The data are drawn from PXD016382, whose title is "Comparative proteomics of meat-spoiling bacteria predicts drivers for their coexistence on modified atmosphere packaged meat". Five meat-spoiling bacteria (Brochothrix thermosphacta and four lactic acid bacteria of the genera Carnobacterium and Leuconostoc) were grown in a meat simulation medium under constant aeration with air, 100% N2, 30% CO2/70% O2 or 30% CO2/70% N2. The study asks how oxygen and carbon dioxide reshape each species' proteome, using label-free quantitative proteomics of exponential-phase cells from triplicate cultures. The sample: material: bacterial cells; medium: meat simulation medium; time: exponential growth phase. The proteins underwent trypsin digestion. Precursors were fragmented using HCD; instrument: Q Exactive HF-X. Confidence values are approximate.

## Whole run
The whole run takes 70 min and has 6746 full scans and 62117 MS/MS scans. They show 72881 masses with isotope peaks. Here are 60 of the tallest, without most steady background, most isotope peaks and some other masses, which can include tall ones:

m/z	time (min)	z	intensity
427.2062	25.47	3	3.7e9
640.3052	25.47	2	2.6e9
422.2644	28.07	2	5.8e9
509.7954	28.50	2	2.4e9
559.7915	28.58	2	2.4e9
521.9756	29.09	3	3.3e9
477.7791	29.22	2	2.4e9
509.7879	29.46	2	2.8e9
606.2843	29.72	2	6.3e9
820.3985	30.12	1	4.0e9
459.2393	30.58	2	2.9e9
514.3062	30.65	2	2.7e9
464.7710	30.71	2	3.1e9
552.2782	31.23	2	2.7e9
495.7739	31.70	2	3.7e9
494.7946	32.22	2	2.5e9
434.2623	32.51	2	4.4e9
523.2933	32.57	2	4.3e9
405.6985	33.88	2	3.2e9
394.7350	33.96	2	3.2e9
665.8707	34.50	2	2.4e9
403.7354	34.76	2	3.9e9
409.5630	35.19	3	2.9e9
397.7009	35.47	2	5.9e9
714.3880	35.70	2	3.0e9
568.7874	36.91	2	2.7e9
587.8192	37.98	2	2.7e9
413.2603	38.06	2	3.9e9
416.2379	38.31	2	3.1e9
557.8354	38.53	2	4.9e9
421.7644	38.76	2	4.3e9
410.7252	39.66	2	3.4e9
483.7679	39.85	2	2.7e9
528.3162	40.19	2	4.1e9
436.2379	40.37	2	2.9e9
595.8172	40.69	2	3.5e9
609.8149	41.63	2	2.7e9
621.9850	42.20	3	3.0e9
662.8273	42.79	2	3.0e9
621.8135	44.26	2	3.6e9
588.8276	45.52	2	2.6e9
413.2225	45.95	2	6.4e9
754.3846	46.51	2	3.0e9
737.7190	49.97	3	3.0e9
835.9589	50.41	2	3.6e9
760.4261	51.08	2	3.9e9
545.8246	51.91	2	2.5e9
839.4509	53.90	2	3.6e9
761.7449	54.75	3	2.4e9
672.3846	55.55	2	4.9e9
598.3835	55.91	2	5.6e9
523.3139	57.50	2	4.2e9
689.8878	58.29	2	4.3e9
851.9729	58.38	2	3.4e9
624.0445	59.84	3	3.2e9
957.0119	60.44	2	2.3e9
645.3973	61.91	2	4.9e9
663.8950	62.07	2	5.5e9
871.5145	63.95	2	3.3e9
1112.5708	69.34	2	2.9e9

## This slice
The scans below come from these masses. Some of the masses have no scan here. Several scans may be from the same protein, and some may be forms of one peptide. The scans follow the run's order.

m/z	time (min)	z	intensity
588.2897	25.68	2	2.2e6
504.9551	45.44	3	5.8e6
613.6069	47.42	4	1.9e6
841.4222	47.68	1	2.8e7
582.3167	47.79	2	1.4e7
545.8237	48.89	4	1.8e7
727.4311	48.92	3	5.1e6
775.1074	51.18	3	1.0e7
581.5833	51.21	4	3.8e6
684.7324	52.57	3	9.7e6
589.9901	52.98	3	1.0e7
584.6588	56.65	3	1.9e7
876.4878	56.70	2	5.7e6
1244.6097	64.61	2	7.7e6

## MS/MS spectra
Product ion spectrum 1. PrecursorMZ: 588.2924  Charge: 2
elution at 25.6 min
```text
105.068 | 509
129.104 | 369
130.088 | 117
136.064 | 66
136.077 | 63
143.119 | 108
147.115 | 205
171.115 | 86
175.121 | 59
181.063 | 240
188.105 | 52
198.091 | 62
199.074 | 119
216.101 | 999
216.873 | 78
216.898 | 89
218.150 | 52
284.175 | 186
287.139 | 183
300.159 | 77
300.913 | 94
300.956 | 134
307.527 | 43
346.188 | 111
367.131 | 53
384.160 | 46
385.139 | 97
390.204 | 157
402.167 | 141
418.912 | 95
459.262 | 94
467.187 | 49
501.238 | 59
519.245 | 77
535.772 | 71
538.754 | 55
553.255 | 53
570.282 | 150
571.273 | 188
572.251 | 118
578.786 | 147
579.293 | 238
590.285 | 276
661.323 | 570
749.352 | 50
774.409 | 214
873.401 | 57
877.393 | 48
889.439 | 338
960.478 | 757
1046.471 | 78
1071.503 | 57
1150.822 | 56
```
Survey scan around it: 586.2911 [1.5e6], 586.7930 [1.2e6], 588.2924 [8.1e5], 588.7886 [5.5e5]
Fragment matches: {"147.12": "y1+ +K", "390.20": "y3+ +NE", "519.25": "y4+ +E", "590.29": "y5+ +A", "661.32": "y6+ +A", "774.41": "y7+ +I", "889.44": "y8+ +D", "960.48": "y9+ +A", "216.10": "b2+ +SQ", "287.14": "b3+ +A", "402.17": "b4+ +D", "129.10": "y1-H2O+", "130.09": "y1-NH3+", "501.24": "y4-H2O+", "1071.50": "y10-NH3+", "535.77": "y10-H2O++", "198.09": "b2-H2O+", "199.07": "b2-NH3+", "384.16": "b4-H2O+", "385.14": "b4-NH3+", "188.11": "a2+", "300.16": "int ADI"}
Top candidate: SQADIAAENEK (fairly confident)
Protein: 5'-nucleotidase C-terminal domain-containing protein (MX635_09115, A0AAW8RED3)

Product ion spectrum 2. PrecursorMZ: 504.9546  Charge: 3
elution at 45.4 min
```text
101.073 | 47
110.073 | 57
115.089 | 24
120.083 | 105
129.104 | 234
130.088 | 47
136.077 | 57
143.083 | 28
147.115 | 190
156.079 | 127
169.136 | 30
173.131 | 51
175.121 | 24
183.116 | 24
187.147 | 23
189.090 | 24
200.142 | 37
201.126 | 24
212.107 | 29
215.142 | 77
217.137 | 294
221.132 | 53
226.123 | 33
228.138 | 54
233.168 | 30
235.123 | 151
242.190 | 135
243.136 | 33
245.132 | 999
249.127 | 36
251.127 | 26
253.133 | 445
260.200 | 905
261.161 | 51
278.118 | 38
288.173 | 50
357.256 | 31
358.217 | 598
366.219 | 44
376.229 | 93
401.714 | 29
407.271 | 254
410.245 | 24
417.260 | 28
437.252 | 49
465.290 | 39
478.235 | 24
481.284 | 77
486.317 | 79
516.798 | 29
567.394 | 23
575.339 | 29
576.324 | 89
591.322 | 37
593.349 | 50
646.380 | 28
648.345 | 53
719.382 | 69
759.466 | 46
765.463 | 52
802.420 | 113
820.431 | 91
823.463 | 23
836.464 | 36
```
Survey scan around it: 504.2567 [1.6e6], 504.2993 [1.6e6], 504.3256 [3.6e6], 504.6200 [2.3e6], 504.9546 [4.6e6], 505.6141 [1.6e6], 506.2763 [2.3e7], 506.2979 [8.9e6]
Fragment matches: {"147.12": "y1+ +K", "260.20": "y2+ +L", "407.27": "y3+ +F", "201.13": "b2+ +LS", "129.10": "y1-H2O+", "130.09": "y1-NH3+", "242.19": "y2-H2O+", "183.12": "b2-H2O+", "173.13": "a2+", "101.07": "imm Q", "120.08": "imm F", "136.08": "imm Y"}
Top candidate: LSRQYKEEAFLK as its M+1 isotope (doubtful); PGALAAPVDFEAVKK (doubtful)
The evidence is split between these peptides.

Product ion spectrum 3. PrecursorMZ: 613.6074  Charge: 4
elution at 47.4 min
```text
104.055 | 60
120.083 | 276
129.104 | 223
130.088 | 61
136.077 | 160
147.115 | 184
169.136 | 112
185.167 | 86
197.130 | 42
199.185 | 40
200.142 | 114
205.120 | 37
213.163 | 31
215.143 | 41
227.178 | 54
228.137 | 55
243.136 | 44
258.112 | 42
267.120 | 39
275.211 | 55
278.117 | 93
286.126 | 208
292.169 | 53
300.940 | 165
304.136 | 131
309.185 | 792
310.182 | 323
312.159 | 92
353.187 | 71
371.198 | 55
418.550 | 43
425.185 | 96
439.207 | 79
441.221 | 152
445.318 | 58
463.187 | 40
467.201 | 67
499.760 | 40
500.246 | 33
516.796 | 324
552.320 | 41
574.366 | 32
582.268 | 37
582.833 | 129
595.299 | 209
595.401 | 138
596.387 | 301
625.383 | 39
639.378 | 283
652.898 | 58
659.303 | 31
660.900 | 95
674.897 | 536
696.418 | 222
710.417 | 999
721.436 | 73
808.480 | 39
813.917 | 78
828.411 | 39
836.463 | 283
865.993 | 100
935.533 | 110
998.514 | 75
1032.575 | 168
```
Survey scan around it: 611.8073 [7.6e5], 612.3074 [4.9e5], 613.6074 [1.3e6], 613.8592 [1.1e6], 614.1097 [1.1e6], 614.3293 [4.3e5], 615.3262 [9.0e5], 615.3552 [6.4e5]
Fragment matches: {"147.12": "y1+ +K", "275.21": "y2+ +K", "445.32": "y4+ +AV", "574.37": "y5+ +E", "721.44": "y6+ +F", "836.46": "y7+ +D", "935.53": "y8+ +V", "516.80": "y9++ +P", "552.32": "y10++ +A", "292.17": "b5++", "582.83": "b11++", "639.38": "b12++ +L", "674.90": "b13++ +A", "710.42": "b14++ +A", "808.48": "b16++ +PV", "865.99": "b17++ +D", "129.10": "y1-H2O+", "130.09": "y1-NH3+", "169.14": "int PV-CO", "197.13": "int PV", "215.14": "int IT", "312.16": "int PVD", "463.19": "int DFEA", "120.08": "imm F"}
Top candidate: DRTPITVRPGALAAPVDFEAVKK (confident)
Protein: Pyruvate carboxylase (CKN69_11185, A0A7Z8CXJ8)

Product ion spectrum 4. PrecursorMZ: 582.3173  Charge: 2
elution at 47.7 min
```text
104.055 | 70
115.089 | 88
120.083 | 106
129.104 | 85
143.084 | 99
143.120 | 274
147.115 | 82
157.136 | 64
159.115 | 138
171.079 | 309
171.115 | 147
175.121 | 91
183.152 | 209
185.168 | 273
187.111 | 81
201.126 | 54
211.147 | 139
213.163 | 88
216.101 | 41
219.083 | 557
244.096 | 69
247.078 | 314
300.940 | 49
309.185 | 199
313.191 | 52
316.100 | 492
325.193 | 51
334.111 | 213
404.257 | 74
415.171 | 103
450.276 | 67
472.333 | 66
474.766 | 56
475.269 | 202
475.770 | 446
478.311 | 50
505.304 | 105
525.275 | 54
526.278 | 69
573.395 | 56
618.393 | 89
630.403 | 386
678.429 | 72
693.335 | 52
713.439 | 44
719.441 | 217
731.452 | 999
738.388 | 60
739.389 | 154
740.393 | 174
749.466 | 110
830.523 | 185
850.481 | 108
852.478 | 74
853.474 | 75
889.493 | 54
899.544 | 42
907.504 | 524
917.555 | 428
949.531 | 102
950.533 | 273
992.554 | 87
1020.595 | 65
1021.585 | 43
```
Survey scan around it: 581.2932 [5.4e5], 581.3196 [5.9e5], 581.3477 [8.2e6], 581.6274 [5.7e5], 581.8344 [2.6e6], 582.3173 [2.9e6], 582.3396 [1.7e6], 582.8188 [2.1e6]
Fragment matches: {"175.12": "y1+ +R", "472.33": "y4+ +AIL", "630.40": "y6+ +GT", "731.45": "y7+ +T", "830.52": "y8+ +V", "917.56": "y9+ +S", "247.08": "b2+ +DM", "334.11": "b3+ +S", "713.44": "y7-H2O+", "899.54": "y9-H2O+", "450.28": "y9-H2O++", "316.10": "b3-H2O+", "415.17": "b4-H2O+", "219.08": "a2+", "104.06": "imm M"}
Top candidate: DMSVTGTAILR (confident)
Protein: Pyruvate carboxylase (CKN69_11185, A0A7Z8CXJ8)
Likely co-fragmented peptide: AAIGMTLTGTVK, 2+, precursor 581.84. Ions: b2+ 143.08, y1+ 147.12, b4+ 313.19, y4+ 404.26, y5+ 505.30, y6+ 618.39, y7+ 719.44, y8+ 850.48, y9+ 907.50, y10+ 1020.60

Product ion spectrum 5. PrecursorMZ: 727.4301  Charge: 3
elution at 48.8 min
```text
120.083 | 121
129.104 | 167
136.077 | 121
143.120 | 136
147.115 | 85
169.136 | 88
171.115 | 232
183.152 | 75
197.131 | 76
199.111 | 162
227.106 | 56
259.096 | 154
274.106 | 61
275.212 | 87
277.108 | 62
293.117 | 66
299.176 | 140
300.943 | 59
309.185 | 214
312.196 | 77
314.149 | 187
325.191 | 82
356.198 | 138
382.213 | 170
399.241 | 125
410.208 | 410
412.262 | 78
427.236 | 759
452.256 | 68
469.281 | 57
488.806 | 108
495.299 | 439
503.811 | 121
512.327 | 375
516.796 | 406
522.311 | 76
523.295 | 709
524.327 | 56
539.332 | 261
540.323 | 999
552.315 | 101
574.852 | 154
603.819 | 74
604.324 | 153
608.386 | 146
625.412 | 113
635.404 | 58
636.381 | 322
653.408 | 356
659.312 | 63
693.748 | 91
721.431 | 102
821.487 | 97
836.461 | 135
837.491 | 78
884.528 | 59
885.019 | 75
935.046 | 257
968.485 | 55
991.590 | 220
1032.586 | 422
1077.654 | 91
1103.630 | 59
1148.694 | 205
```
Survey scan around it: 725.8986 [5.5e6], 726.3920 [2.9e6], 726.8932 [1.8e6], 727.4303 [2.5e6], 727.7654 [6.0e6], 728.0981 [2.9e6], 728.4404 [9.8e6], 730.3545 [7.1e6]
Relative to scan 3, this peptide measures about 271.13 Da lighter. Recurring here: scan 3's y1+, y2+, y6+, y7+, y9++ and y10++. Shifted by that mass, divided by the ion's charge: scan 3's b12++ to 503.81 (b10++ here), b13++ to 539.33 (b11++ here), b14++ to 574.85 (b12++ here).
Fragment matches: {"147.12": "y1+ +K", "275.21": "y2+ +K", "721.43": "y6+", "836.46": "y7+ +D", "1032.59": "y9+ +PV", "516.80": "y9++", "1103.63": "y10+ +A", "552.32": "y10++", "884.53": "y17++", "935.05": "y18++ +T", "991.59": "y19++ +I", "693.75": "y20+++ +P", "199.11": "b2+ +TP", "312.20": "b3+ +I", "503.81": "b10++", "1077.65": "b11+ +A", "539.33": "b11++", "1148.69": "b12+ +A", "574.85": "b12++", "129.10": "y1-H2O+", "495.30": "b10-NH3++", "171.12": "a2+", "659.31": "int PVDFEA", "120.08": "imm F"}
Top candidate: TPITVRPGALAAPVDFEAVKK (fairly confident)
Protein: Pyruvate carboxylase (CKN69_11185, A0A7Z8CXJ8)

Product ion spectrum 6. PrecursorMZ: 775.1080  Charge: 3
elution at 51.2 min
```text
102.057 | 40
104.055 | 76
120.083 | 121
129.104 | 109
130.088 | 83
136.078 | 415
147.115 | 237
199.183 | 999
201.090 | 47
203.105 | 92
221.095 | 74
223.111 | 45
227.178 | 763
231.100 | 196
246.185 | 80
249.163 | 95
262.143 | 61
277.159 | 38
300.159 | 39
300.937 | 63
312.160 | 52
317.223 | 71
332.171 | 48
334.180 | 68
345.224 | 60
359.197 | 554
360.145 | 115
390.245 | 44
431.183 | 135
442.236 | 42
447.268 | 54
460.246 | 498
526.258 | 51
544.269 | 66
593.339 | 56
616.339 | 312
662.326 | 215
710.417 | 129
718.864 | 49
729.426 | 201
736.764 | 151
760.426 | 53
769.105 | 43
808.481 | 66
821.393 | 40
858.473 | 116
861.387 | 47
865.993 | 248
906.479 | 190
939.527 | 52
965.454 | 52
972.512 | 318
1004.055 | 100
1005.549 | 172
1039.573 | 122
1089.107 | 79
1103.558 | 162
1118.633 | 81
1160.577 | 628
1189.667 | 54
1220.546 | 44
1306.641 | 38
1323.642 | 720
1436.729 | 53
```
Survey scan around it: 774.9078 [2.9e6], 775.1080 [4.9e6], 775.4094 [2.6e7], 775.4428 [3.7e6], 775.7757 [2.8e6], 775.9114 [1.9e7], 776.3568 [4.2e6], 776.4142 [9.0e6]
Compared with scan 3, this peptide measures about 128.10 Da lighter. Recurring here: that scan's b14++, b16++, b17++ and y1+. Moved by the same mass: that scan's y4+ to 317.22 (y3+ here), y6+ to 593.34 (y5+ here).
Fragment matches: {"147.12": "y1+ +K", "246.19": "y2+ +V", "317.22": "y3+ +A", "593.34": "y5+ +FE", "736.76": "y21+++", "710.42": "b14++", "808.48": "b16++ +PV", "865.99": "b17++ +D", "939.53": "b18++ +F", "1004.06": "b19++ +E", "1039.57": "b20++ +A", "1089.11": "b21++ +V", "129.10": "y1-H2O+", "130.09": "y1-NH3+", "334.18": "b6-NH3++", "769.11": "prec-H2O+++", "102.06": "imm E", "120.08": "imm F"}
Top candidate: DRTPITVRPGALAAPVDFEAVK (fairly confident)
Protein: Pyruvate carboxylase (CKN69_11185, A0A7Z8CXJ8)
Likely co-fragmented peptide: ILYGMNELGVTPDK, 2+, precursor 775.41. Ions: b2+ 227.18, y2+ 262.14, y3+ 359.20, b3+ 390.25, b4+ 447.27, y4+ 460.25, y6+ 616.34, y7+ 729.43, b7+ 821.39, y8+ 858.47, y9+ 972.51, y10+ 1103.56, y11+ 1160.58, y12+ 1323.64, y13+ 1436.73

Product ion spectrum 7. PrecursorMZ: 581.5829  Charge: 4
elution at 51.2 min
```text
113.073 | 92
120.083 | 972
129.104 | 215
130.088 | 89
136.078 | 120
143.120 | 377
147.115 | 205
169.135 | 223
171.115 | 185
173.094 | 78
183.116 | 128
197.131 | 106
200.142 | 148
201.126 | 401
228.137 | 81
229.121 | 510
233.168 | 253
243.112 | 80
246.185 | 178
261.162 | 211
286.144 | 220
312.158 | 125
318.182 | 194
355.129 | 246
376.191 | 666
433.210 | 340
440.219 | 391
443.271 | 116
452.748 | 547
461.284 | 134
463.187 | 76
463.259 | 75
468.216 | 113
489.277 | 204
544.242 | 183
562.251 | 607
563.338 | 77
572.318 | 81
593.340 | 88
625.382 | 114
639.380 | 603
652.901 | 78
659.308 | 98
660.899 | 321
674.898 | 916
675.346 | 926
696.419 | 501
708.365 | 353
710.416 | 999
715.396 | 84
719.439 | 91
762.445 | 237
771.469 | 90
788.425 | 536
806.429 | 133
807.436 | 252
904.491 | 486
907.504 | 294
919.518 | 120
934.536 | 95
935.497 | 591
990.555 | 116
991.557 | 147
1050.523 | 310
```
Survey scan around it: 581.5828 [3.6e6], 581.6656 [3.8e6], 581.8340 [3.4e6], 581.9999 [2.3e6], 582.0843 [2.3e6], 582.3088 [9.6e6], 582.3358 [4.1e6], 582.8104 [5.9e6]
Same neutral mass as scan 6, in a different charge state and at about the same time. The peaks in common include scan 6's b14++, y1+, y2+ and y5+.
Fragment matches: {"147.12": "y1+ +K", "246.19": "y2+ +V", "593.34": "y5+ +FEA", "708.37": "y6+ +D", "807.44": "y7+ +V", "904.49": "y8+ +P", "452.75": "y8++", "639.38": "b12++", "674.90": "b13++ +A", "710.42": "b14++ +A", "129.10": "y1-H2O+", "130.09": "y1-NH3+", "312.16": "int PVD", "463.19": "int DFEA", "659.31": "int PVDFEA", "120.08": "imm F"}
Top candidate: DRTPITVRPGALAAPVDFEAVK (fairly confident)
Protein: Pyruvate carboxylase (CKN69_11185, A0A7Z8CXJ8)
Likely co-fragmented peptide: GIDISLVSATGK, 2+, precursor 580.84. Ions: b2+ 171.12, b3+ 286.14, y5+ 463.26, y8+ 762.45, y10+ 990.56

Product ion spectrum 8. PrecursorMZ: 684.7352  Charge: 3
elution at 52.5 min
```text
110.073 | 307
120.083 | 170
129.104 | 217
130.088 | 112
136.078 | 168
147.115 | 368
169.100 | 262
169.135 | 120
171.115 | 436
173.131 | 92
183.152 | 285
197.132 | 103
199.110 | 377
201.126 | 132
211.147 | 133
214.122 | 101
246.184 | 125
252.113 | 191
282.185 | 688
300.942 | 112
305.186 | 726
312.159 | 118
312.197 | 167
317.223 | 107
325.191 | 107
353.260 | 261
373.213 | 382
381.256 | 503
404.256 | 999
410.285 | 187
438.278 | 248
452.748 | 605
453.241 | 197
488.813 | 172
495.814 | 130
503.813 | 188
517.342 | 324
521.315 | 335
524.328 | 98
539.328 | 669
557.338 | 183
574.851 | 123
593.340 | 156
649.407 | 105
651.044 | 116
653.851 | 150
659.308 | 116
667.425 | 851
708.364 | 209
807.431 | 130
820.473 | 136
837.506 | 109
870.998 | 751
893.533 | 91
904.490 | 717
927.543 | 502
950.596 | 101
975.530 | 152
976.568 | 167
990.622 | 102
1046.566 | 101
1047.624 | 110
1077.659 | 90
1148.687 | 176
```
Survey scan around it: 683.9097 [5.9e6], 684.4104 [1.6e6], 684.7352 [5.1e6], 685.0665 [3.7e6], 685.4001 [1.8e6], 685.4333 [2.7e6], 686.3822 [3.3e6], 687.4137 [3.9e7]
Against scan 5, this peptide measures about 128.08 Da lighter. Shared peaks include scan 5's b2+, b3+, b10++, b11+, b11++, b12+, b12++ and y1+. Moved by the same mass, divided by the ion's charge: scan 5's y6+ to 593.34 (y5+ here), y7+ to 708.36 (y6+ here), y9+ to 904.49 (y8+ here), y9++ to 452.75 (y8++ here), y10+ to 975.53 (y9+ here).
Fragment matches: {"147.12": "y1+ +K", "246.18": "y2+ +V", "317.22": "y3+ +A", "593.34": "y5+ +FE", "708.36": "y6+ +D", "807.43": "y7+ +V", "904.49": "y8+ +P", "452.75": "y8++", "975.53": "y9+ +A", "1046.57": "y10+ +A", "820.47": "y16++", "871.00": "y17++ +T", "927.54": "y18++ +I", "651.04": "y19+++ +P", "199.11": "b2+ +TP", "312.20": "b3+ +I", "893.53": "b9+", "503.81": "b10++ +L", "1077.66": "b11+ +A", "539.33": "b11++", "1148.69": "b12+ +A", "574.85": "b12++", "129.10": "y1-H2O+", "130.09": "y1-NH3+", "171.12": "a2+", "169.10": "int AP", "169.14": "int PV-CO", "173.13": "int TV-CO", "183.15": "int PI-CO", "197.13": "int PV", "201.13": "int TV", "211.15": "int PI", "312.16": "int PVD", "659.31": "int PVDFEA", "120.08": "imm F"}
Top candidate: TPITVRPGALAAPVDFEAVK (fairly confident)
Protein: Pyruvate carboxylase (CKN69_11185, A0A7Z8CXJ8)

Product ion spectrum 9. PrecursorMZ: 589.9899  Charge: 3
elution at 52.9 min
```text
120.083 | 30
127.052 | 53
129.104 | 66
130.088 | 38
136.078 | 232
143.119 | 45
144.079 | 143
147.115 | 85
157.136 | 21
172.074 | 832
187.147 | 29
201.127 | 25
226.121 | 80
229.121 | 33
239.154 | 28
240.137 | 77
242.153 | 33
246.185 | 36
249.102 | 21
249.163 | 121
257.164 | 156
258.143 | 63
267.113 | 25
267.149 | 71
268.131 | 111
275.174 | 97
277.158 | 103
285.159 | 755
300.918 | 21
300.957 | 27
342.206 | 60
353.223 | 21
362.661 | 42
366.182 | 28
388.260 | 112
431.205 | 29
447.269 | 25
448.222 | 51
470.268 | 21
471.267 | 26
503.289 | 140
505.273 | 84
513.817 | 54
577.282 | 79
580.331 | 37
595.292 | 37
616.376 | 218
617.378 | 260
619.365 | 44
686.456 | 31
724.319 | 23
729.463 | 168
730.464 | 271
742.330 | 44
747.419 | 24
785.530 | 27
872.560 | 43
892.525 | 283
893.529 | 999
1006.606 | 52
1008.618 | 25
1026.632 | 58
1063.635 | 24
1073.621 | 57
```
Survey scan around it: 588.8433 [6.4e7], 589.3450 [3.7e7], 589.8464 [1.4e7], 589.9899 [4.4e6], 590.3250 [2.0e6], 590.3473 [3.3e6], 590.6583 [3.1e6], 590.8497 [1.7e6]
Fragment matches: {"147.12": "y1+ +K", "246.19": "y2+ +V", "686.46": "y6+", "785.53": "y7+ +V", "872.56": "y8+ +S", "1026.63": "y10+ +PG", "513.82": "y10++", "267.11": "b2+ +EH", "366.18": "b3+ +V", "595.29": "b6+ +GAT", "742.33": "b7+ +M[Oxidation]", "129.10": "y1-H2O+", "130.09": "y1-NH3+", "1008.62": "y10-H2O+", "249.10": "b2-H2O+", "577.28": "b6-H2O+", "724.32": "b7-H2O+", "362.66": "b7-H2O++"}
Top candidate: EHVGATM[Oxidation]PGSVLDVLVK (fairly confident)
Protein: Pyruvate carboxylase (CKN69_11185, A0A7Z8CXJ8)
Likely co-fragmented peptide: NGIYIIDLQK, 2+, precursor 588.84. Ions: b2+ 172.07, y2+ 275.17, b3+ 285.16, y3+ 388.26, b4+ 448.22, y4+ 503.29, y5+ 616.38, y6+ 729.46, y7+ 892.53

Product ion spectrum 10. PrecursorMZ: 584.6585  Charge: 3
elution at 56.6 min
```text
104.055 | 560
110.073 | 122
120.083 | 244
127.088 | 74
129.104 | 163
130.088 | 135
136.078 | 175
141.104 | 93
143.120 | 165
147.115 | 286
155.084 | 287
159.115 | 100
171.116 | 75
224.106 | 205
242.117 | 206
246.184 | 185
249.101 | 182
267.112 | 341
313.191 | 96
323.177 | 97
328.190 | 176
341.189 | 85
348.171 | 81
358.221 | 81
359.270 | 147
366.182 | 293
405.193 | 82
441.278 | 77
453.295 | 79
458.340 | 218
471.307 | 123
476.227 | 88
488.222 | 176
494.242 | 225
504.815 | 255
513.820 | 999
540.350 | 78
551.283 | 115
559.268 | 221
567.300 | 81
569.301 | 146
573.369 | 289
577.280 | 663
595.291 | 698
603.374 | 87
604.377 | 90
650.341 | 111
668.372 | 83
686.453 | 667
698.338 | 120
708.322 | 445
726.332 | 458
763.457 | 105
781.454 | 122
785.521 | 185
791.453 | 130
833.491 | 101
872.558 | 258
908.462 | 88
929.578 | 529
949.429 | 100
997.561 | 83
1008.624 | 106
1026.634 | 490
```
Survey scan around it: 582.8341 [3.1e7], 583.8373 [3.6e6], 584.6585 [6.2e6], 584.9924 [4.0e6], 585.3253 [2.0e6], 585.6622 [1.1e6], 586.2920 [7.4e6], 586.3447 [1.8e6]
Against scan 9, this peptide measures about 15.99 Da lighter. Recurring here: scan 9's b6+, y1+, y2+, y6+, y7+, y8+, y10+ and y10++. Shifted by that mass: that scan's b7+ to 726.33.
Fragment matches: {"147.12": "y1+ +K", "246.18": "y2+ +V", "359.27": "y3+ +L", "458.34": "y4+ +V", "573.37": "y5+ +D", "686.45": "y6+ +L", "785.52": "y7+ +V", "872.56": "y8+ +S", "929.58": "y9+ +G", "1026.63": "y10+ +P", "513.82": "y10++", "267.11": "b2+ +EH", "366.18": "b3+ +V", "494.24": "b5+ +GA", "595.29": "b6+ +T", "726.33": "b7+ +M", "129.10": "y1-H2O+", "130.09": "y1-NH3+", "1008.62": "y10-H2O+", "504.82": "y10-H2O++", "249.10": "b2-H2O+", "348.17": "b3-H2O+", "405.19": "b4-H2O+", "476.23": "b5-H2O+", "577.28": "b6-H2O+", "708.32": "b7-H2O+", "949.43": "b10-H2O+", "567.30": "a6+", "698.34": "a7+", "127.09": "int PG-CO", "155.08": "int PG", "224.11": "int PGS-H2O", "242.12": "int PGS", "328.19": "int VLD", "341.19": "int PGSV", "441.28": "int LDVL", "569.30": "int PGSVLD", "104.06": "imm M", "110.07": "imm H"}
Top candidate: EHVGATMPGSVLDVLVK (confident)
Protein: Pyruvate carboxylase (CKN69_11185, A0A7Z8CXJ8)

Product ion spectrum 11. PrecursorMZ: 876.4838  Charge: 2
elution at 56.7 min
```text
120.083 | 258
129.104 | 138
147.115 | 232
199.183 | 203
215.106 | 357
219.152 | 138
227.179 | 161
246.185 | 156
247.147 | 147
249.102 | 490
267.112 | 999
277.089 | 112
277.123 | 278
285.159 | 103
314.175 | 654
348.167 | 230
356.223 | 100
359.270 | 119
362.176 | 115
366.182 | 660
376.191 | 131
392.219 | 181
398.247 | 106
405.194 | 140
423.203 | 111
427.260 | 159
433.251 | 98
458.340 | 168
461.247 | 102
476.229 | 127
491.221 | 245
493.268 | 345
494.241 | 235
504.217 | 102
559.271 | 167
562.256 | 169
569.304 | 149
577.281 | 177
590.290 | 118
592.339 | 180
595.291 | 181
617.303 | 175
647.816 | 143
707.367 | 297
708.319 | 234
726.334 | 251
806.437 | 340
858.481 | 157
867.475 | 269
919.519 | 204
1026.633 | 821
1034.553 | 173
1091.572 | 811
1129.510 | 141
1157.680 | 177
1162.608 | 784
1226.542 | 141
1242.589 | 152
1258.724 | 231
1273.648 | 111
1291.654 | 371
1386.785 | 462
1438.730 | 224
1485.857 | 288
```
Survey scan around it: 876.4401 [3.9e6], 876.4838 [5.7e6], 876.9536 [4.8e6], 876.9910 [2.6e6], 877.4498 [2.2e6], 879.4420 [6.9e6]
The same neutral mass as scan 10, in a different charge state and at about the same time. Recurring here: that scan's b5+, b6+, b7+, y1+, y2+, y3+, y4+ and y10+.
Fragment matches: {"147.12": "y1+ +K", "246.19": "y2+ +V", "359.27": "y3+ +L", "458.34": "y4+ +V", "1026.63": "y10+", "1157.68": "y11+ +M", "1258.72": "y12+ +T", "1386.79": "y14+ +GA", "1485.86": "y15+ +V", "267.11": "b2+ +EH", "366.18": "b3+ +V", "423.20": "b4+ +G", "494.24": "b5+ +A", "595.29": "b6+ +T", "726.33": "b7+ +M", "647.82": "b13++", "129.10": "y1-H2O+", "249.10": "b2-H2O+", "405.19": "b4-H2O+", "476.23": "b5-H2O+", "577.28": "b6-H2O+", "708.32": "b7-H2O+", "867.48": "prec-H2O++", "427.26": "int VLDV", "569.30": "int PGSVLD"}
Top candidate: EHVGATMPGSVLDVLVK (confident)
Protein: Pyruvate carboxylase (CKN69_11185, A0A7Z8CXJ8)
Likely co-fragmented peptide: VDVFEAGDIVDVTGTSK, 2+, precursor 876.45. Ions: b2+ 215.11, b3+ 314.18, y4+ 392.22, b4+ 461.25, y5+ 493.27, b5+ 590.29, y6+ 592.34, y7+ 707.37, y8+ 806.44, y9+ 919.52, y10+ 1034.55, y11+ 1091.57, y12+ 1162.61, y13+ 1291.65, y14+ 1438.73

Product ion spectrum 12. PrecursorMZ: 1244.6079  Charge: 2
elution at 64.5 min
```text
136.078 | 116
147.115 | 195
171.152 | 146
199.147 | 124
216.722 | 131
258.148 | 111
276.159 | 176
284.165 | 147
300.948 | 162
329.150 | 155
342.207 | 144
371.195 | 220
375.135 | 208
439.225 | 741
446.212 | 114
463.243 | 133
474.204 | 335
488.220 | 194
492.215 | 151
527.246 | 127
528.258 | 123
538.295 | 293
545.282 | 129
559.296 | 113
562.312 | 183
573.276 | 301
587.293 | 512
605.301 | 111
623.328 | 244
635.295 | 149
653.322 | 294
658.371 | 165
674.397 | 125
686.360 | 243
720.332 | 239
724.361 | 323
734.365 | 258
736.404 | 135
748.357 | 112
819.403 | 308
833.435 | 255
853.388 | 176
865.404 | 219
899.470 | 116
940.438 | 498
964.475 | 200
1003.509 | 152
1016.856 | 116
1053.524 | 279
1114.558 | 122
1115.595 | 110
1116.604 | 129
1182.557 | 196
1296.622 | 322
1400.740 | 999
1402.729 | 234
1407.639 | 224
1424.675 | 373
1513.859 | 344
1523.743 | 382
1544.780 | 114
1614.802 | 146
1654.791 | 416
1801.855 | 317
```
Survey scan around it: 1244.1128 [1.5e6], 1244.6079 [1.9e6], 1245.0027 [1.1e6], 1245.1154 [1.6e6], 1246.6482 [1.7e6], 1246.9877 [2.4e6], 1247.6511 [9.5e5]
Fragment matches: {"147.12": "y1+ +K", "276.16": "y2+ +E", "439.23": "y3+ +Y", "538.30": "y4+ +V", "653.32": "y5+ +D", "724.36": "y6+ +A", "940.44": "y8+ +SE", "1053.52": "y9+ +L", "1296.62": "y11+ +NE", "1424.68": "y12+ +Q", "1523.74": "y13+ +V", "1654.79": "y14+ +M", "1801.86": "y15+ +F", "199.15": "b2+ +VV", "371.20": "b4+ +GD", "573.28": "b6+ +MA", "686.36": "b7+ +L", "833.44": "b8+ +F", "964.48": "b9+ +M", "258.15": "y2-H2O+", "1407.64": "y12-NH3+", "171.15": "a2+", "545.28": "a6+", "658.37": "a7+", "375.14": "int GDMA", "463.24": "int MALF", "136.08": "imm Y"}
Top candidate: VVGDMALFMVQNELSEADVYEK as its M+1 isotope (confident)
Protein: Pyruvate carboxylase (CKN69_11185, A0A7Z8CXJ8)

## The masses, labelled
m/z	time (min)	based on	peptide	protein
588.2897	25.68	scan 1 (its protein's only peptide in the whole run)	SQADIAAENEK	5'-nucleotidase C-terminal domain-containing protein (A0AAW8RED3) (rests on one peptide)
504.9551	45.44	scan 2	LSRQYKEEAFLK as its M+1 isotope (only a guess)	-
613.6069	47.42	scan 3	DRTPITVRPGALAAPVDFEAVKK	Pyruvate carboxylase (A0A7Z8CXJ8)
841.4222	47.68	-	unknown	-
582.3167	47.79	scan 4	DMSVTGTAILR	Pyruvate carboxylase (A0A7Z8CXJ8)
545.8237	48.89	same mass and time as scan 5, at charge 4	TPITVRPGALAAPVDFEAVKK	Pyruvate carboxylase (A0A7Z8CXJ8)
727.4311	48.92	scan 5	TPITVRPGALAAPVDFEAVKK	Pyruvate carboxylase (A0A7Z8CXJ8)
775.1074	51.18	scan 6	DRTPITVRPGALAAPVDFEAVK	Pyruvate carboxylase (A0A7Z8CXJ8)
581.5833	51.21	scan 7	DRTPITVRPGALAAPVDFEAVK	Pyruvate carboxylase (A0A7Z8CXJ8)
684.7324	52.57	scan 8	TPITVRPGALAAPVDFEAVK	Pyruvate carboxylase (A0A7Z8CXJ8)
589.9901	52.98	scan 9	EHVGATM[Oxidation]PGSVLDVLVK	Pyruvate carboxylase (A0A7Z8CXJ8)
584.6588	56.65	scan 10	EHVGATMPGSVLDVLVK	Pyruvate carboxylase (A0A7Z8CXJ8)
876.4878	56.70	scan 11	EHVGATMPGSVLDVLVK	Pyruvate carboxylase (A0A7Z8CXJ8)
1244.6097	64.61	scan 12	VVGDMALFMVQNELSEADVYEK as its M+1 isotope	Pyruvate carboxylase (A0A7Z8CXJ8)

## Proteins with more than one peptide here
- Scans 3, 4, 5, 6, 7, 8, 9, 10, 11 and 12: 7 peptides of Pyruvate carboxylase (CKN69_11185, A0A7Z8CXJ8). These scans cover residues 876-897, 933-955, 1054-1064 and 1073-1089 of its 1143 residues.